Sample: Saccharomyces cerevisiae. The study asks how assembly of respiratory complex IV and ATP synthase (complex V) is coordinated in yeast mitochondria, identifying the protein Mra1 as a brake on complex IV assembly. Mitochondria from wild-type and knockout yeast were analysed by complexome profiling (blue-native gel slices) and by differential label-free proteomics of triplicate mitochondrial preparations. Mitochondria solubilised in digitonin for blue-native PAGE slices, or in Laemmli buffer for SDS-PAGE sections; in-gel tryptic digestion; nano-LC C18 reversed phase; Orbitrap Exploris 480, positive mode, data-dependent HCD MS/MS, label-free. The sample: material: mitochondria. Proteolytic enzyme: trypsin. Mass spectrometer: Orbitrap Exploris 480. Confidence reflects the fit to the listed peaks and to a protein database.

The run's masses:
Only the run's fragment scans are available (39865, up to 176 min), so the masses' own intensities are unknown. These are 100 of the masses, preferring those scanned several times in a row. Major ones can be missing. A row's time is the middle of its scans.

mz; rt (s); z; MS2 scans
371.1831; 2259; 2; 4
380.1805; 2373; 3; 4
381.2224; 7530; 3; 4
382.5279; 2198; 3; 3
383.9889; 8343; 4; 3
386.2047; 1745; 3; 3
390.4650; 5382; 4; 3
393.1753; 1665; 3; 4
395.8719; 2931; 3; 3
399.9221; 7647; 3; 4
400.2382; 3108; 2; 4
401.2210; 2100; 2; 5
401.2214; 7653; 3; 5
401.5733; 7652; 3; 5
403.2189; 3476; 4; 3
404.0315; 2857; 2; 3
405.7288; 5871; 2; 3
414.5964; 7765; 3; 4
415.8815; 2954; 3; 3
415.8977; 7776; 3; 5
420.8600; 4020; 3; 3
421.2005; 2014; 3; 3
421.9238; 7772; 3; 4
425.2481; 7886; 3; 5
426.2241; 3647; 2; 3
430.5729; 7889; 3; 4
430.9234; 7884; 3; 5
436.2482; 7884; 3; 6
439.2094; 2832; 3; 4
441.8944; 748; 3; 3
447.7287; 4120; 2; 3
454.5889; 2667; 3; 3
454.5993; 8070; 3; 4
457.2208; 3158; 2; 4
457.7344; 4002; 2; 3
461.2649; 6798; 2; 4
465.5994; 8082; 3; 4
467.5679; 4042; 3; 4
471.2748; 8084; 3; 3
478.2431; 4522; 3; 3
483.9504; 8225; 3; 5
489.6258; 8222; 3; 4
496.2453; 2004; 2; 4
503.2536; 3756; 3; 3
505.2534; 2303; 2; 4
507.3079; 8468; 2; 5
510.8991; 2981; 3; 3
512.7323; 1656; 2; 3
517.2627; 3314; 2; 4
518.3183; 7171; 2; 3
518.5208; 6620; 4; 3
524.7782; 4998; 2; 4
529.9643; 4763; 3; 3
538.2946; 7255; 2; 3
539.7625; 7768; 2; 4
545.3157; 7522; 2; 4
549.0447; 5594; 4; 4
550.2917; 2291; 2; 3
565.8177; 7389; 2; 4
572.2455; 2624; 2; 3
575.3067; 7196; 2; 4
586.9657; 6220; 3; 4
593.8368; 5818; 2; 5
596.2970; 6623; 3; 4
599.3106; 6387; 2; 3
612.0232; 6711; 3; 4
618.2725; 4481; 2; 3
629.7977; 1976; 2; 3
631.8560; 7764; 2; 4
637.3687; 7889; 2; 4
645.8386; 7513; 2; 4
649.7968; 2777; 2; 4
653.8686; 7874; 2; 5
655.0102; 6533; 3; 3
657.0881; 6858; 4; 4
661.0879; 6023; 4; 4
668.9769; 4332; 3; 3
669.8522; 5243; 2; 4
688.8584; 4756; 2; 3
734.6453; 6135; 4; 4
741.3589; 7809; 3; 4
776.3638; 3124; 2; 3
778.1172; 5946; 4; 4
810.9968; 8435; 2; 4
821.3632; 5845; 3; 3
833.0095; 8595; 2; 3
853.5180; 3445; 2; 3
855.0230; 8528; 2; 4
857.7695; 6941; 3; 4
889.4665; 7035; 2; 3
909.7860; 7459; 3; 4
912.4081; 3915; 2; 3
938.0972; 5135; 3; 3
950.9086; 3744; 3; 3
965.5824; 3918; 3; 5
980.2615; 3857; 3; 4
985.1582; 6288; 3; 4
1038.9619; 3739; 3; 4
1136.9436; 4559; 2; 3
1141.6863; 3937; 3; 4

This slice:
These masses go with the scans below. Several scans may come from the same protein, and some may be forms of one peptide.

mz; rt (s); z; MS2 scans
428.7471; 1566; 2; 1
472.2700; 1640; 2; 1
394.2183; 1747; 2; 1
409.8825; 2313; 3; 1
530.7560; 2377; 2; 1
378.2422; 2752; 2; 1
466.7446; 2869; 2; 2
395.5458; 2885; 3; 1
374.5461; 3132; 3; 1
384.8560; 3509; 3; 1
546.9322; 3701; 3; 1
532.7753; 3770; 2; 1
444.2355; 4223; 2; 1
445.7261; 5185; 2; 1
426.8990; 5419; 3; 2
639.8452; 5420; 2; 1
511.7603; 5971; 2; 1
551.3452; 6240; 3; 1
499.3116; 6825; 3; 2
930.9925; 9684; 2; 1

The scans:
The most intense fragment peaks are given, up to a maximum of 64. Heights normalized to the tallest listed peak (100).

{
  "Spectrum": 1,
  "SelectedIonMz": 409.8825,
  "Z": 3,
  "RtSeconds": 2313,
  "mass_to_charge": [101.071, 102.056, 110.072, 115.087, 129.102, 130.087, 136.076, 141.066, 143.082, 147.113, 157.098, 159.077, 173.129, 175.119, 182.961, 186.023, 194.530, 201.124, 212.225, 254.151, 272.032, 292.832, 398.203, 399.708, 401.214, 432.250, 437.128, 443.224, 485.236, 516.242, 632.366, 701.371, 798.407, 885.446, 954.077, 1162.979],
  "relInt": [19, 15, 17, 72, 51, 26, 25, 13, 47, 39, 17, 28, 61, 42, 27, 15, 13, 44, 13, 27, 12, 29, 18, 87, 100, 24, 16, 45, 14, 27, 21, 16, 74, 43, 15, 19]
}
Assignment: AASLSPK(+57.02)DPER 70%
Assignments: 175.119 is y1, 401.214 is y3, 516.242 is y4, 798.407 is y6, 399.708 is y6++, 885.446 is y7, 443.224 is y7++, 143.082 is b2, 115.087 is a2, 141.066 is AS-H2O internal, 159.077 is AS internal, 173.129 is SL-CO internal, 201.124 is SL internal, 398.203 is PK(+57.02)D internal, 485.236 is SPK(+57.02)D internal, 102.056 is imm(E)

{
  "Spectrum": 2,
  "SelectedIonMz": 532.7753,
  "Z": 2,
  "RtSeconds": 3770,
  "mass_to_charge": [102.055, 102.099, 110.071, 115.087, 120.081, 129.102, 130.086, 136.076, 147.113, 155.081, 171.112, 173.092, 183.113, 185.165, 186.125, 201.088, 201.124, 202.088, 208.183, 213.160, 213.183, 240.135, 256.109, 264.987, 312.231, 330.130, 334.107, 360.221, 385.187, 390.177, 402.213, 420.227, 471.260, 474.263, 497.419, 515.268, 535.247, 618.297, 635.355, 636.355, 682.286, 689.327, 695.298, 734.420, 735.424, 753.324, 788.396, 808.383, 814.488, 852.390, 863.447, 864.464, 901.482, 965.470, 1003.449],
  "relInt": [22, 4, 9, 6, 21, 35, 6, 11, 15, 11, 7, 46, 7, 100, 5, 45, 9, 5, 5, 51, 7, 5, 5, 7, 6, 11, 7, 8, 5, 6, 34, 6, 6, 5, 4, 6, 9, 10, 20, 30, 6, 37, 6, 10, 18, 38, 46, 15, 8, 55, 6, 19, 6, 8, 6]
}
Assignment: VLVAM(+15.99)DW(+15.99)AK 75%
Assignments: 147.113 is y1, 420.227 is y3, 535.247 is y4, 682.286 is y5, 753.324 is y6, 852.390 is y7, 965.470 is y8, 213.160 is b2, 312.231 is b3, 129.102 is y1-H2O, 130.086 is y1-NH3, 201.124 is y2-NH3, 402.213 is y3-H2O, 689.327 is y6-CH4SO, 788.396 is y7-CH4SO, 901.482 is y8-CH4SO, 185.165 is a2, 334.107 is AM(+15.99)D internal

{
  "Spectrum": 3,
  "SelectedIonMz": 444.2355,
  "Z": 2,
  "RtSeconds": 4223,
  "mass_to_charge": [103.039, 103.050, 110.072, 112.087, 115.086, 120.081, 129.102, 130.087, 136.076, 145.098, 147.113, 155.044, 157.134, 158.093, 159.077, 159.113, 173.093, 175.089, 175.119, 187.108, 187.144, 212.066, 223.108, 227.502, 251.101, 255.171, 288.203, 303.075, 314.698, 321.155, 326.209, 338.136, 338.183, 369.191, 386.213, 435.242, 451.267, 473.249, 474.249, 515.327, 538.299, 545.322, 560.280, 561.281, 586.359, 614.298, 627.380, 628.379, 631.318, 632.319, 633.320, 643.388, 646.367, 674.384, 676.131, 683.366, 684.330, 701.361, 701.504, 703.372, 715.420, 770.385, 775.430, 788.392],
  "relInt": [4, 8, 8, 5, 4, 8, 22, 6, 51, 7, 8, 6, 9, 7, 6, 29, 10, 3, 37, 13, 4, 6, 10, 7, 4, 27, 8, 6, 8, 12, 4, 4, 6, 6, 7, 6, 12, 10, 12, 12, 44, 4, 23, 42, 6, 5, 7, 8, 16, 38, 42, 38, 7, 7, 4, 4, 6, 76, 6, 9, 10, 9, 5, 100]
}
Assignment: VSYSLYR 99%
Assignments: 175.119 is y1, 338.183 is y2, 451.267 is y3, 538.299 is y4, 701.361 is y5, 788.392 is y6, 187.108 is b2, 158.093 is y1-NH3, 321.155 is y2-NH3, 684.330 is y5-NH3, 770.385 is y6-H2O, 159.113 is a2, 223.108 is SY-CO internal, 251.101 is SY internal, 338.136 is SYS internal, 112.087 is imm(R-NH3), 136.076 is imm(Y)

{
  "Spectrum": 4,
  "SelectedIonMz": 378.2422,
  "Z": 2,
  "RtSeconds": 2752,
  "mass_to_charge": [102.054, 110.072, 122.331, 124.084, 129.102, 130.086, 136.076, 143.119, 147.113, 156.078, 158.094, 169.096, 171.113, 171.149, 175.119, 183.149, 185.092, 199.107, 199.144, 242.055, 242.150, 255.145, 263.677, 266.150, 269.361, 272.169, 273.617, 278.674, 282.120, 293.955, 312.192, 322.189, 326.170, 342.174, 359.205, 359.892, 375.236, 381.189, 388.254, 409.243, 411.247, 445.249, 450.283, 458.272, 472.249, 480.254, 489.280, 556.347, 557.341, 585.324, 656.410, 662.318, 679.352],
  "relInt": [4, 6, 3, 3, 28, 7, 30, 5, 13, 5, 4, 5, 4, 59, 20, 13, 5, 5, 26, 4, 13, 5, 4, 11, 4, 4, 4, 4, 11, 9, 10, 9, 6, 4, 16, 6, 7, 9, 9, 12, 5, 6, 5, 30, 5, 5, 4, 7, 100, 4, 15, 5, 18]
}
Assignment: VVVVSPR 99%
Assignments: 175.119 is y1, 272.169 is y2, 359.205 is y3, 458.272 is y4, 557.341 is y5, 656.410 is y6, 199.144 is b2, 158.094 is y1-NH3, 255.145 is y2-NH3, 342.174 is y3-NH3, 171.149 is a2, 185.092 is SP internal

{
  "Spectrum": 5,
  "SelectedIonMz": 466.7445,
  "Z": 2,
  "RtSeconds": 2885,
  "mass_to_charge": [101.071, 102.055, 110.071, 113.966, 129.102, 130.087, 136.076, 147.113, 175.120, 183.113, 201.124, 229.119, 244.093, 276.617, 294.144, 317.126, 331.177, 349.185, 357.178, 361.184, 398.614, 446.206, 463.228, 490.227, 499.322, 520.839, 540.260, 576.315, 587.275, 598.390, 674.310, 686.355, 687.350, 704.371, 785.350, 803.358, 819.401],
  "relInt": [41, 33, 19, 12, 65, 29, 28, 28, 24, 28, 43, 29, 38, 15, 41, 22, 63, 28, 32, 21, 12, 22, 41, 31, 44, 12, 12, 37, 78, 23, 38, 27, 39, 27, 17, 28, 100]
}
Assignment: IDQLNW(+15.99)K 90%
Assignments: 147.113 is y1, 349.185 is y2, 463.228 is y3, 576.315 is y4, 704.371 is y5, 819.401 is y6, 229.119 is b2, 357.178 is b3, 129.102 is y1-H2O, 130.087 is y1-NH3, 331.177 is y2-H2O, 446.206 is y3-NH3, 687.350 is y5-NH3, 201.124 is a2, 101.071 is imm(Q)

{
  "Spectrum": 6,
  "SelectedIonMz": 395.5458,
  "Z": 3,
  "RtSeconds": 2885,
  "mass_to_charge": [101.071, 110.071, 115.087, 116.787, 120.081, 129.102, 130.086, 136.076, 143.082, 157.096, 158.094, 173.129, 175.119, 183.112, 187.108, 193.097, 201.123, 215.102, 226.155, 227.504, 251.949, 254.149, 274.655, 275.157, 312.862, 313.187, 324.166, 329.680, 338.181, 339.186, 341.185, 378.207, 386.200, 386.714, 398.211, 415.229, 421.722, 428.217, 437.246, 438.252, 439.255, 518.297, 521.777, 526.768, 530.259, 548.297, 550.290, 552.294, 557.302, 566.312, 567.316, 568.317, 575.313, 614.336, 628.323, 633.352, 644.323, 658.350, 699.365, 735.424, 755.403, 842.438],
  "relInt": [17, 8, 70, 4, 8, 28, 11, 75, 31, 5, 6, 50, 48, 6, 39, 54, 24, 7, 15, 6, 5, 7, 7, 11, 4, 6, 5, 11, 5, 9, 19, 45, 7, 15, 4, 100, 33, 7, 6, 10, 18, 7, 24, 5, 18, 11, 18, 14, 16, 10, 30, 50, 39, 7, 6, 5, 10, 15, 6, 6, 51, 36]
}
Assignment: AASLSPKDPE(+14.02)R 85%
Assignments: 175.119 is y1, 415.229 is y3, 530.259 is y4, 658.350 is y5, 329.680 is y5++, 755.403 is y6, 378.207 is y6++, 842.438 is y7, 421.722 is y7++, 521.777 is y9++, 557.302 is y10++, 143.082 is b2, 158.094 is y1-NH3, 548.297 is y10-H2O++, 115.087 is a2, 173.129 is SL-CO internal, 183.112 is SL-H2O internal, 201.123 is SL internal, 226.155 is PK internal, 313.187 is SPK internal, 341.185 is PKD internal, 428.217 is SPKD internal

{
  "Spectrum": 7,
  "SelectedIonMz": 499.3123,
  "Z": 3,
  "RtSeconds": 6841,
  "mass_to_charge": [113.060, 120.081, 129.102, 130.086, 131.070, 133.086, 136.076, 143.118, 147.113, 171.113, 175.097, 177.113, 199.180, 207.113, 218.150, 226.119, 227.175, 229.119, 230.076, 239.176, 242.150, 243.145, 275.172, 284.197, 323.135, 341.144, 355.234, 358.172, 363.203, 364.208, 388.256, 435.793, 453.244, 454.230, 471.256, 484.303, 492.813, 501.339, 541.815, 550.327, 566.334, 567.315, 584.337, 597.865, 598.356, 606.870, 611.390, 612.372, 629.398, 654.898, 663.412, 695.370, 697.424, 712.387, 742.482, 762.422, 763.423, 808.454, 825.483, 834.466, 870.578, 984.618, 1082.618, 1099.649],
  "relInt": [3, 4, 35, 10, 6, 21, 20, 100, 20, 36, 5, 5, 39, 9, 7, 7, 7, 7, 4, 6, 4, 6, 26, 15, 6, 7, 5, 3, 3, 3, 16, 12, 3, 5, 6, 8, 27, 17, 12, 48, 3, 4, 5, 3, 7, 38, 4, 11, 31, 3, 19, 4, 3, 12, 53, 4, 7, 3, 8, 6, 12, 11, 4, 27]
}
Assignment: GLLIDNKLQLLGAK 99%
Assignments: 147.113 is y1, 218.150 is y2, 275.172 is y3, 388.256 is y4, 501.339 is y5, 629.398 is y6, 742.482 is y7, 870.578 is y8, 435.793 is y8++, 984.618 is y9, 492.813 is y9++, 1099.649 is y10, 550.327 is y10++, 606.870 is y11++, 663.412 is y12++, 171.113 is b2, 284.197 is b3, 129.102 is y1-H2O, 130.086 is y1-NH3, 612.372 is y6-NH3, 1082.618 is y10-NH3, 541.815 is y10-NH3++, 597.865 is y11-H2O++, 598.356 is y11-NH3++, 654.898 is y12-NH3++, 143.118 is a2, 199.180 is LL-CO internal, 227.175 is LL internal, 229.119 is ID internal, 230.076 is DN internal, 242.150 is LQ internal, 243.145 is NK internal, 355.234 is LQL internal, 358.172 is DNK internal, 471.256 is IDNK internal

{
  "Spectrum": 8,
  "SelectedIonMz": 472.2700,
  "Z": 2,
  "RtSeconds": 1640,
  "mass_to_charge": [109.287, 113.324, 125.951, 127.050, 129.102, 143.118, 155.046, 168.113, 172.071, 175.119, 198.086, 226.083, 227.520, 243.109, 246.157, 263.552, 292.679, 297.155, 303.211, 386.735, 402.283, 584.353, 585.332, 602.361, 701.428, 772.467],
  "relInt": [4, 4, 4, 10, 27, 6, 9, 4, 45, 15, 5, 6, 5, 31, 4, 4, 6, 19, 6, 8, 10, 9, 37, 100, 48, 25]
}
Assignment: GNAVEAVKR 99%
Assignments: 175.119 is y1, 303.211 is y2, 402.283 is y3, 602.361 is y5, 701.428 is y6, 772.467 is y7, 386.735 is y7++, 172.071 is b2, 243.109 is b3, 584.353 is y5-H2O, 585.332 is y5-NH3, 292.679 is y5-H2O++, 155.046 is b2-NH3, 226.083 is b3-NH3

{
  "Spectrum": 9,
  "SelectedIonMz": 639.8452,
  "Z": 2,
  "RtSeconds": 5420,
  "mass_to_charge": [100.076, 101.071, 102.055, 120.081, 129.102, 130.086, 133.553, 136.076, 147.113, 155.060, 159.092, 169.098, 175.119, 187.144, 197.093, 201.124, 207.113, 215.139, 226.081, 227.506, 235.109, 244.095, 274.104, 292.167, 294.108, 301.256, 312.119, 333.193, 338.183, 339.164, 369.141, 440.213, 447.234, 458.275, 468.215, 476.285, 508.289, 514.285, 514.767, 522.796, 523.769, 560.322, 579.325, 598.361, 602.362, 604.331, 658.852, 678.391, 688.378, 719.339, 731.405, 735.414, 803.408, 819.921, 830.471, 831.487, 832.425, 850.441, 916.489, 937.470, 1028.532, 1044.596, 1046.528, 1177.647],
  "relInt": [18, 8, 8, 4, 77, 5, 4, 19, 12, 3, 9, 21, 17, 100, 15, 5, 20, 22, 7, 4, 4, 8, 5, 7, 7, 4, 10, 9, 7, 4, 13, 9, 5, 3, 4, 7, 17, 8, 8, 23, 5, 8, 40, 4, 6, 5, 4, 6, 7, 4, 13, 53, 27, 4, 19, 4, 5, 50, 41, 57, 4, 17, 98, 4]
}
Assignment: AYKIDQLNWK 99%
Assignments: 147.113 is y1, 333.193 is y2, 447.234 is y3, 560.322 is y4, 688.378 is y5, 803.408 is y6, 916.489 is y7, 1044.596 is y8, 522.796 is y8++, 604.331 is y9++, 235.109 is b2, 476.285 is b4, 129.102 is y1-H2O, 130.086 is y1-NH3, 514.285 is y8-NH3++, 458.275 is b4-H2O, 207.113 is a2, 101.071 is imm(Q), 136.076 is imm(Y), 159.092 is imm(W)

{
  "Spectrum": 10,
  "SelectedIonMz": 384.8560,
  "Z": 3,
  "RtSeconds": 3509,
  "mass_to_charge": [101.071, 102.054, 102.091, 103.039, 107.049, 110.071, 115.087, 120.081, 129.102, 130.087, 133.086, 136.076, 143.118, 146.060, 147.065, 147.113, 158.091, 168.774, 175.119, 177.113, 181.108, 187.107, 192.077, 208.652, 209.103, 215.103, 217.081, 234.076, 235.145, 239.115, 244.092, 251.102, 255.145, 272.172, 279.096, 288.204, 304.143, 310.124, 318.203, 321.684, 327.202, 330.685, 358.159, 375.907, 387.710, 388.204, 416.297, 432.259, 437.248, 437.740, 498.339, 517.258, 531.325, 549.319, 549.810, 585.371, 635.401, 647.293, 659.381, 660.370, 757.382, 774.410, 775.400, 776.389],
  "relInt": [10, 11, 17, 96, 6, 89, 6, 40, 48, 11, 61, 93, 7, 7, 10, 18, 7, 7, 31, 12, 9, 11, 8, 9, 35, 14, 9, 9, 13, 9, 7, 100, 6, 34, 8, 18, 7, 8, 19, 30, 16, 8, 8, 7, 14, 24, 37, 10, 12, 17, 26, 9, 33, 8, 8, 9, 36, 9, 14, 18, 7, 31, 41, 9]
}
Assignment: DYVDQ(+0.98)DLRK 98%
Assignments: 147.113 is y1, 416.297 is y3, 208.652 is y3++, 531.325 is y4, 660.370 is y5, 330.685 is y5++, 775.400 is y6, 388.204 is y6++, 437.740 is y7++, 279.096 is b2, 129.102 is y1-H2O, 130.087 is y1-NH3, 321.684 is y5-H2O++, 757.382 is y6-H2O, 251.102 is a2, 358.159 is Q(+0.98)DL internal, 136.076 is imm(Y)

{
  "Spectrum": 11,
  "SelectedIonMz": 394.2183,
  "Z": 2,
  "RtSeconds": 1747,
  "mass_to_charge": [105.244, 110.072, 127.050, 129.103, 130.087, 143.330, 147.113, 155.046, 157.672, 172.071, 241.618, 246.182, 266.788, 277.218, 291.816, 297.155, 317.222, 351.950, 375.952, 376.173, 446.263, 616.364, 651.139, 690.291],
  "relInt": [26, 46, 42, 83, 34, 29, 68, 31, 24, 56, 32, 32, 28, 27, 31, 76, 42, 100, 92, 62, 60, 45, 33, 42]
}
Compared with scan 8, the neutral mass is about 156.10 Da lighter. The peaks in common include scan 8's b2. Moved by the same mass: that scan's y2 to 147.113 (y1 here), y3 to 246.182 (y2 here), y5 to 446.263 (y4 here), y7 to 616.364 (y6 here).
Assignment: GNAVEAVK 99%
Assignments: 147.113 is y1, 246.182 is y2, 317.222 is y3, 446.263 is y4, 616.364 is y6, 172.071 is b2, 129.103 is y1-H2O, 130.087 is y1-NH3, 155.046 is b2-NH3

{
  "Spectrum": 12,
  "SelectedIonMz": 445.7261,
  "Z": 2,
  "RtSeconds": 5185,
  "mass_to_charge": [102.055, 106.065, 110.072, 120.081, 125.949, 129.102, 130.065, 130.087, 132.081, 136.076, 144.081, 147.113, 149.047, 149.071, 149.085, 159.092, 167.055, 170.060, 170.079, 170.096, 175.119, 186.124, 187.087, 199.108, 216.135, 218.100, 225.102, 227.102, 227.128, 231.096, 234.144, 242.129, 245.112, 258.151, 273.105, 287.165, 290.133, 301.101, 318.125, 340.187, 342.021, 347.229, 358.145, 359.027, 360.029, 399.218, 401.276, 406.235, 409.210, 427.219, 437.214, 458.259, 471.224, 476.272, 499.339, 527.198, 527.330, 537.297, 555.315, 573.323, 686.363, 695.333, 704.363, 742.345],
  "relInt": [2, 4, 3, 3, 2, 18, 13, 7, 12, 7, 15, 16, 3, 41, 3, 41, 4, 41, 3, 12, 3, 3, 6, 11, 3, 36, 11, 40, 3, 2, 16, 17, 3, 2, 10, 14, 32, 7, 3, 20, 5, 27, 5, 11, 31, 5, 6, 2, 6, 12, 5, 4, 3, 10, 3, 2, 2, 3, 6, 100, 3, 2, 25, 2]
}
Assignment: WMPELSK 99%
Assignments: 147.113 is y1, 234.144 is y2, 347.229 is y3, 476.272 is y4, 573.323 is y5, 287.165 is y5++, 704.363 is y6, 318.125 is b2, 129.102 is y1-H2O, 130.087 is y1-NH3, 216.135 is y2-H2O, 458.259 is y4-H2O, 555.315 is y5-H2O, 290.133 is a2, 437.214 is precursor-NH3++, 199.108 is PE-CO internal, 227.102 is PE internal, 340.187 is PEL internal, 358.145 is MPE internal, 427.219 is PELS internal, 471.224 is MPEL internal, 102.055 is imm(E), 159.092 is imm(W)

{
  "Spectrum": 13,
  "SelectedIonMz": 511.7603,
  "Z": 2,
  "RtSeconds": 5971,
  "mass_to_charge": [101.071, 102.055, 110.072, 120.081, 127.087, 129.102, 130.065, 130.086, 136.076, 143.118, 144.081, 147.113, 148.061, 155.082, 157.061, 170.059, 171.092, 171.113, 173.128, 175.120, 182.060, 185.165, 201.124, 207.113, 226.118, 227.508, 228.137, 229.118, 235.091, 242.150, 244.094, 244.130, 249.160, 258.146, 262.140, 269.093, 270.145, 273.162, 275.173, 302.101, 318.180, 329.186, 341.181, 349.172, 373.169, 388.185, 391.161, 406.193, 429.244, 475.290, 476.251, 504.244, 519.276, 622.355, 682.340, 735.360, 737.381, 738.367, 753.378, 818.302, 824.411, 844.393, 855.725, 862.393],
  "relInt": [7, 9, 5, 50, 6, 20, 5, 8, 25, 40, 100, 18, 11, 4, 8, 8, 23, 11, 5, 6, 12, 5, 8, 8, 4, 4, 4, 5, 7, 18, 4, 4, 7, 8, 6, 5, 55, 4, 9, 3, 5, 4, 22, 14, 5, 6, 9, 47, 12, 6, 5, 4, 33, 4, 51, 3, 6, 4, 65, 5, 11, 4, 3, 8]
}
Assignment: (+27.99)-GALAYIGSDK 85%
Assignments: 147.113 is y1, 262.140 is y2, 349.172 is y3, 406.193 is y4, 519.276 is y5, 682.340 is y6, 753.378 is y7, 157.061 is b2, 270.145 is b3, 341.181 is b4, 504.244 is b5, 129.102 is y1-H2O, 130.086 is y1-NH3, 244.130 is y2-H2O, 388.185 is y4-H2O, 735.360 is y7-H2O, 242.150 is a3, 476.251 is a5, 143.118 is IG-CO internal, 171.113 is IG internal, 258.146 is IGS internal, 373.169 is IGSD internal, 136.076 is imm(Y)

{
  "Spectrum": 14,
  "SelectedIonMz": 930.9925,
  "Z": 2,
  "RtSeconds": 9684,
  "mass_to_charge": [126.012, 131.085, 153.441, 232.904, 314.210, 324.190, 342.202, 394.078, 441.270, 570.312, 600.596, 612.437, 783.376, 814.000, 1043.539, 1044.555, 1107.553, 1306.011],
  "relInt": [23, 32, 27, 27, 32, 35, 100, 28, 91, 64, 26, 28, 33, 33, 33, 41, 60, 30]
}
Assignment: (+27.99)-VTLVEALPNILNM(+15.99)FDK 40%
Assignments: 783.376 is y6, 1107.553 is y9, 342.202 is b3, 441.270 is b4, 570.312 is b5, 324.190 is b3-H2O, 314.210 is a3

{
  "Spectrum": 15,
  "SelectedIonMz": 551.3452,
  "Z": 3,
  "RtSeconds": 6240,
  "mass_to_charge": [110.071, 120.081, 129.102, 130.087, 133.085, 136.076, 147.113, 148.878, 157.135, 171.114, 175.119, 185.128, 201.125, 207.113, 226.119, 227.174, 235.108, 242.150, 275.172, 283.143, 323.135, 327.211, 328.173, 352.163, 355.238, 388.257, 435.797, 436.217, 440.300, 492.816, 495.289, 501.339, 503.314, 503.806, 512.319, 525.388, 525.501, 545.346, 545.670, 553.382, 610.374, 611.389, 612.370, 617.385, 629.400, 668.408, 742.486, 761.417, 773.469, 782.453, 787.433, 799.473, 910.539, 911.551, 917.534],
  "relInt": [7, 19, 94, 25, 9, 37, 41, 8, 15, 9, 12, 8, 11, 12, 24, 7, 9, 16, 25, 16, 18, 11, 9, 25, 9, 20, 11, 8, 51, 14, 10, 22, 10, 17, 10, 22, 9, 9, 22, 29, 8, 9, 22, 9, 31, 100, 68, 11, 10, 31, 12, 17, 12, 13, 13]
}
Relative to scan 7, this peptide measures about 156.10 Da heavier. The peaks in common include scan 7's y1, y3, y4, y5, y6, y7, y8++ and y9++. Moved by the same mass: that scan's b2 to 327.211 (b3 here), b3 to 440.300 (b4 here).
Assignment: RGLLIDNKLQLLGAK 99%
Assignments: 147.113 is y1, 275.172 is y3, 388.257 is y4, 501.339 is y5, 629.400 is y6, 742.486 is y7, 435.797 is y8++, 492.816 is y9++, 327.211 is b3, 440.300 is b4, 553.382 is b5, 668.408 is b6, 782.453 is b7, 910.539 is b8, 512.319 is b9++, 129.102 is y1-H2O, 130.087 is y1-NH3, 201.125 is y2-NH3, 612.370 is y6-NH3, 503.314 is b9-H2O++, 503.806 is b9-NH3++, 525.388 is a5, 545.346 is precursor-H2O+++, 545.670 is precursor-NH3+++, 171.114 is GL internal, 227.174 is LL internal, 242.150 is LQ internal

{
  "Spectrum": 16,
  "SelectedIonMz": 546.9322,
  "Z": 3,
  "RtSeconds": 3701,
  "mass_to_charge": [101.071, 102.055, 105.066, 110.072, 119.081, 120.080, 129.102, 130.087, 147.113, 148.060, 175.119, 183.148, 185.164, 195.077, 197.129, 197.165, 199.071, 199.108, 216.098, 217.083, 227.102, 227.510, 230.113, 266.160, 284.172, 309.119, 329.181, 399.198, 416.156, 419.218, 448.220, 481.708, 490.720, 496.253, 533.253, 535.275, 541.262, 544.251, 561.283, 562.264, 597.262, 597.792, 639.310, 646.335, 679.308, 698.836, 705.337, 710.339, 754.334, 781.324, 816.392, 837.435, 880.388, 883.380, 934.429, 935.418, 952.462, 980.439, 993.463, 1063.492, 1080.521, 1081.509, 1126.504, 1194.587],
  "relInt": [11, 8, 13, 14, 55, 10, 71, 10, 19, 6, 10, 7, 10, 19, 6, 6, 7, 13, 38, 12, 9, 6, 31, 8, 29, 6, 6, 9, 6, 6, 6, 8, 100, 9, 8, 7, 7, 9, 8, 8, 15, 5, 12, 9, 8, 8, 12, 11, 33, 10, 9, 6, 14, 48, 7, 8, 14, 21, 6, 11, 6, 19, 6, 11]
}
Assignment: TQSQIEDFKYN(+0.98)HK 99%
Assignments: 147.113 is y1, 284.172 is y2, 399.198 is y3, 562.264 is y4, 837.435 is y6, 419.218 is y6++, 952.462 is y7, 1081.509 is y8, 1194.587 is y9, 597.792 is y9++, 705.337 is y11++, 230.113 is b2, 129.102 is y1-H2O, 130.087 is y1-NH3, 266.160 is y2-H2O, 544.251 is y4-H2O, 934.429 is y7-H2O, 935.418 is y7-NH3, 1063.492 is y8-H2O, 541.262 is precursor-NH3+++, 329.181 is SQI internal, 416.156 is YN(+0.98)H internal, 101.071 is imm(Q), 102.055 is imm(E), 110.072 is imm(H), 120.080 is imm(F)

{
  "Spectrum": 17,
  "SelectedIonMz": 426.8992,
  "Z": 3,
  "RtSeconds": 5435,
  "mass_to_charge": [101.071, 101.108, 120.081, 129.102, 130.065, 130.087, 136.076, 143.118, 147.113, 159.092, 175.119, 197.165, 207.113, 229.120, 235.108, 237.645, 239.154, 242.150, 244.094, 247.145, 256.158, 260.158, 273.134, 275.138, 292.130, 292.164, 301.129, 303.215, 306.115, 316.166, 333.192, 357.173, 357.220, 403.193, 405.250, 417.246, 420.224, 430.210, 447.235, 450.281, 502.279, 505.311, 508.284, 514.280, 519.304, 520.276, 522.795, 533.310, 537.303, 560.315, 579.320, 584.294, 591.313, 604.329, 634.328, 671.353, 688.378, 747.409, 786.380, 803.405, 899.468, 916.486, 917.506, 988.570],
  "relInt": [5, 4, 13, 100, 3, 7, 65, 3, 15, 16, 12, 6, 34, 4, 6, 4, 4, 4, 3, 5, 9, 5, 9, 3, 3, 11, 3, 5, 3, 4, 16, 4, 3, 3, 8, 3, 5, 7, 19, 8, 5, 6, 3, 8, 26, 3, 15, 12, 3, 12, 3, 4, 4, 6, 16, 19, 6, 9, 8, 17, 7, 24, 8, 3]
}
The same neutral mass as scan 9, in a different charge state and at about the same time. The peaks in common include scan 9's y2, y3, y4, y5, y6, y7, y8++ and y9++.
Assignment: AYKIDQLNWK 99%
Assignments: 147.113 is y1, 333.192 is y2, 447.235 is y3, 560.315 is y4, 688.378 is y5, 803.405 is y6, 916.486 is y7, 522.795 is y8++, 604.329 is y9++, 235.108 is b2, 591.313 is b5, 129.102 is y1-H2O, 130.087 is y1-NH3, 316.166 is y2-NH3, 430.210 is y3-NH3, 671.353 is y5-NH3, 786.380 is y6-NH3, 899.468 is y7-NH3, 514.280 is y8-NH3++, 207.113 is a2, 229.120 is ID internal, 242.150 is QL internal, 244.094 is DQ internal, 273.134 is NW-CO internal, 292.164 is YK internal, 301.129 is NW internal, 405.250 is YKI internal, 520.276 is YKID internal, 101.071 is imm(Q), 101.108 is imm(K), 136.076 is imm(Y), 159.092 is imm(W)

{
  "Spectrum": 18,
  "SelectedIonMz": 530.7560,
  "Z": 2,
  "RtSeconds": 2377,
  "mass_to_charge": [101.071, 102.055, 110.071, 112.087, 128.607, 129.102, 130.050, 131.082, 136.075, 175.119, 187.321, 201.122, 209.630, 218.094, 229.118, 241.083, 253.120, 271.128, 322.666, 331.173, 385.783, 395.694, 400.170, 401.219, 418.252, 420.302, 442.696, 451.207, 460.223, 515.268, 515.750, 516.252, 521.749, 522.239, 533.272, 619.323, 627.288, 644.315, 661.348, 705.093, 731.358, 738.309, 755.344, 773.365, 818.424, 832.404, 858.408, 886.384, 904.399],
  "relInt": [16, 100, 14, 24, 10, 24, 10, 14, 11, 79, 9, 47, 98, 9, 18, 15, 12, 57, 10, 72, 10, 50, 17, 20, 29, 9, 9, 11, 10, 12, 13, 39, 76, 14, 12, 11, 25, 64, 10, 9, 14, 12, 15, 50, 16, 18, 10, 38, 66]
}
Assignment: (+27.99)-LEEQDSRR 85%
Assignments: 175.119 is y1, 418.252 is y3, 533.272 is y4, 661.348 is y5, 331.173 is y5++, 395.694 is y6++, 460.223 is y7++, 271.128 is b2, 400.170 is b3, 886.384 is b7, 401.219 is y3-NH3, 515.268 is y4-H2O, 516.252 is y4-NH3, 644.315 is y5-NH3, 773.365 is y6-NH3, 451.207 is y7-H2O++, 253.120 is b2-H2O, 521.749 is precursor-H2O++, 522.239 is precursor-NH3++, 101.071 is imm(Q), 102.055 is imm(E), 112.087 is imm(R-NH3)

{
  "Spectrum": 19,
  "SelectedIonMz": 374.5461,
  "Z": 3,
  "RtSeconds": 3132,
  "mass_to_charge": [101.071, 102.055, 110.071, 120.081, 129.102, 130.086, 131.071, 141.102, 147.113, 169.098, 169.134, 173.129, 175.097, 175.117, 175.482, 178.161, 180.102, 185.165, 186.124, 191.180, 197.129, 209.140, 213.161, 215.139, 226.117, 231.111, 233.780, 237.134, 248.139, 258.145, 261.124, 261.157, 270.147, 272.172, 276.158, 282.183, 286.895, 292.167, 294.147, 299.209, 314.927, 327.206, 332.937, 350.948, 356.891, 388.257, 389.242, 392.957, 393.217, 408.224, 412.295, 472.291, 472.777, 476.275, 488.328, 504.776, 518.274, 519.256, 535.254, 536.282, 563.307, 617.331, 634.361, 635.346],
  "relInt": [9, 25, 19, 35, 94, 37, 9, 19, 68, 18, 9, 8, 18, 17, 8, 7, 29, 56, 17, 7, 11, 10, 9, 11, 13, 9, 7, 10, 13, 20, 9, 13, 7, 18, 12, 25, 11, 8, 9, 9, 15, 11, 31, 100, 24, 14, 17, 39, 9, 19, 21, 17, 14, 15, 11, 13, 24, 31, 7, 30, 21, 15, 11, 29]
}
Assignment: LK(+57.02)IM(+15.99)SSIEK 80% / (+57.02)-LKIM(+15.99)SSIEK 10%
The fragments leave the site open.
Assignments for the leading candidate: 147.113 is y1, 276.158 is y2, 389.242 is y3, 476.275 is y4, 563.307 is y5, 504.776 is y8++, 299.209 is b2, 412.295 is b3, 129.102 is y1-H2O, 130.086 is y1-NH3, 258.145 is y2-H2O, 472.777 is y8-CH4SO++, 282.183 is b2-NH3, 141.102 is b2-H2O++, 102.055 is imm(E)

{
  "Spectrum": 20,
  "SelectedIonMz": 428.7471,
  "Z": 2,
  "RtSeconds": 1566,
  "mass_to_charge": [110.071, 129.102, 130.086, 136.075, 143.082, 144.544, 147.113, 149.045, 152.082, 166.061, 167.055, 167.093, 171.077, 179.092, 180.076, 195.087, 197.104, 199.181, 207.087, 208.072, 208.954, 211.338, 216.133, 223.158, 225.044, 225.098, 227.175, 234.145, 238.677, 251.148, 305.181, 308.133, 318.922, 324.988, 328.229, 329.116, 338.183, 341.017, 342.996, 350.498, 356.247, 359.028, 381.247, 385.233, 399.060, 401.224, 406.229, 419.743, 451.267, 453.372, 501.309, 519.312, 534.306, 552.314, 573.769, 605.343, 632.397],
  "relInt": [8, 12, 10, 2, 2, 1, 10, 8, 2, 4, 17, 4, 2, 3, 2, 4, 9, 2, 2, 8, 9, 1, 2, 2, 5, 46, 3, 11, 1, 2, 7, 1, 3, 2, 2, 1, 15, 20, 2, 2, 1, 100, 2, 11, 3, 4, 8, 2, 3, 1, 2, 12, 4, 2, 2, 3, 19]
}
Assignment: SHILTASK 99%
Assignments: 147.113 is y1, 234.145 is y2, 305.181 is y3, 406.229 is y4, 519.312 is y5, 632.397 is y6, 385.233 is y7++, 225.098 is b2, 338.183 is b3, 451.267 is b4, 552.314 is b5, 129.102 is y1-H2O, 130.086 is y1-NH3, 216.133 is y2-H2O, 207.087 is b2-H2O, 534.306 is b5-H2O, 605.343 is b6-H2O, 197.104 is a2, 419.743 is precursor-H2O++, 199.181 is IL-CO internal, 227.175 is IL internal, 251.148 is HI internal, 110.071 is imm(H)

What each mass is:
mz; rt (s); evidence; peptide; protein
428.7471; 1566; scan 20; SHILTASK; RSM28
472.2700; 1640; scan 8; GNAVEAVKR; IMG2
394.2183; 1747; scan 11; GNAVEAVK; IMG2
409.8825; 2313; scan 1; AASLSPK(+57.02)DPER (uncertain); NDE1, if the peptide is right
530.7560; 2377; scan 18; (+27.99)-LEEQDSRR; NDE1
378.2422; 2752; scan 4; VVVVSPR; NDE1
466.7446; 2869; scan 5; IDQLNW(+15.99)K; NDE1
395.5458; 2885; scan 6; AASLSPKDPE(+14.02)R; NDE1
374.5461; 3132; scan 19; LK(+57.02)IM(+15.99)SSIEK (site uncertain); NDE1
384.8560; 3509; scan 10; DYVDQ(+0.98)DLRK; NDE1
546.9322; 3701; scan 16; TQSQIEDFKYN(+0.98)HK; NDE1
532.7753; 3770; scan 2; VLVAM(+15.99)DW(+15.99)AK (uncertain); NDE1, if the peptide is right
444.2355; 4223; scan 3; VSYSLYR; NDE1
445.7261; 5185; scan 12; WMPELSK; NDE1
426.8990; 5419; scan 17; AYKIDQLNWK; NDE1
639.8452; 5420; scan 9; AYKIDQLNWK; NDE1
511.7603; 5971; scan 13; (+27.99)-GALAYIGSDK; NDE1
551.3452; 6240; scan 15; RGLLIDNKLQLLGAK; NDE1
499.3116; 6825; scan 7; GLLIDNKLQLLGAK; NDE1
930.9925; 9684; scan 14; (+27.99)-VTLVEALPNILNM(+15.99)FDK (only a guess); NDE1, if the peptide is right

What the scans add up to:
- Scans 3, 4, 5, 6, 7, 9, 10, 12, 13, 15, 16, 17, 18 and 19: 13 peptides of External NADH-ubiquinone oxidoreductase 1, mitochondrial (NDE1, P40215). These scans cover residues 86-92, 138-144, 252-271, 295-310, 396-417, 453-462 and 482-504 of its 560 residues. Scans 1, 2 and 14 may belong here too.
- Scans 8 and 11: 2 peptides of Large ribosomal subunit protein mL49 (IMG2, P25642). These scans cover residues 132-140 of its 146 residues.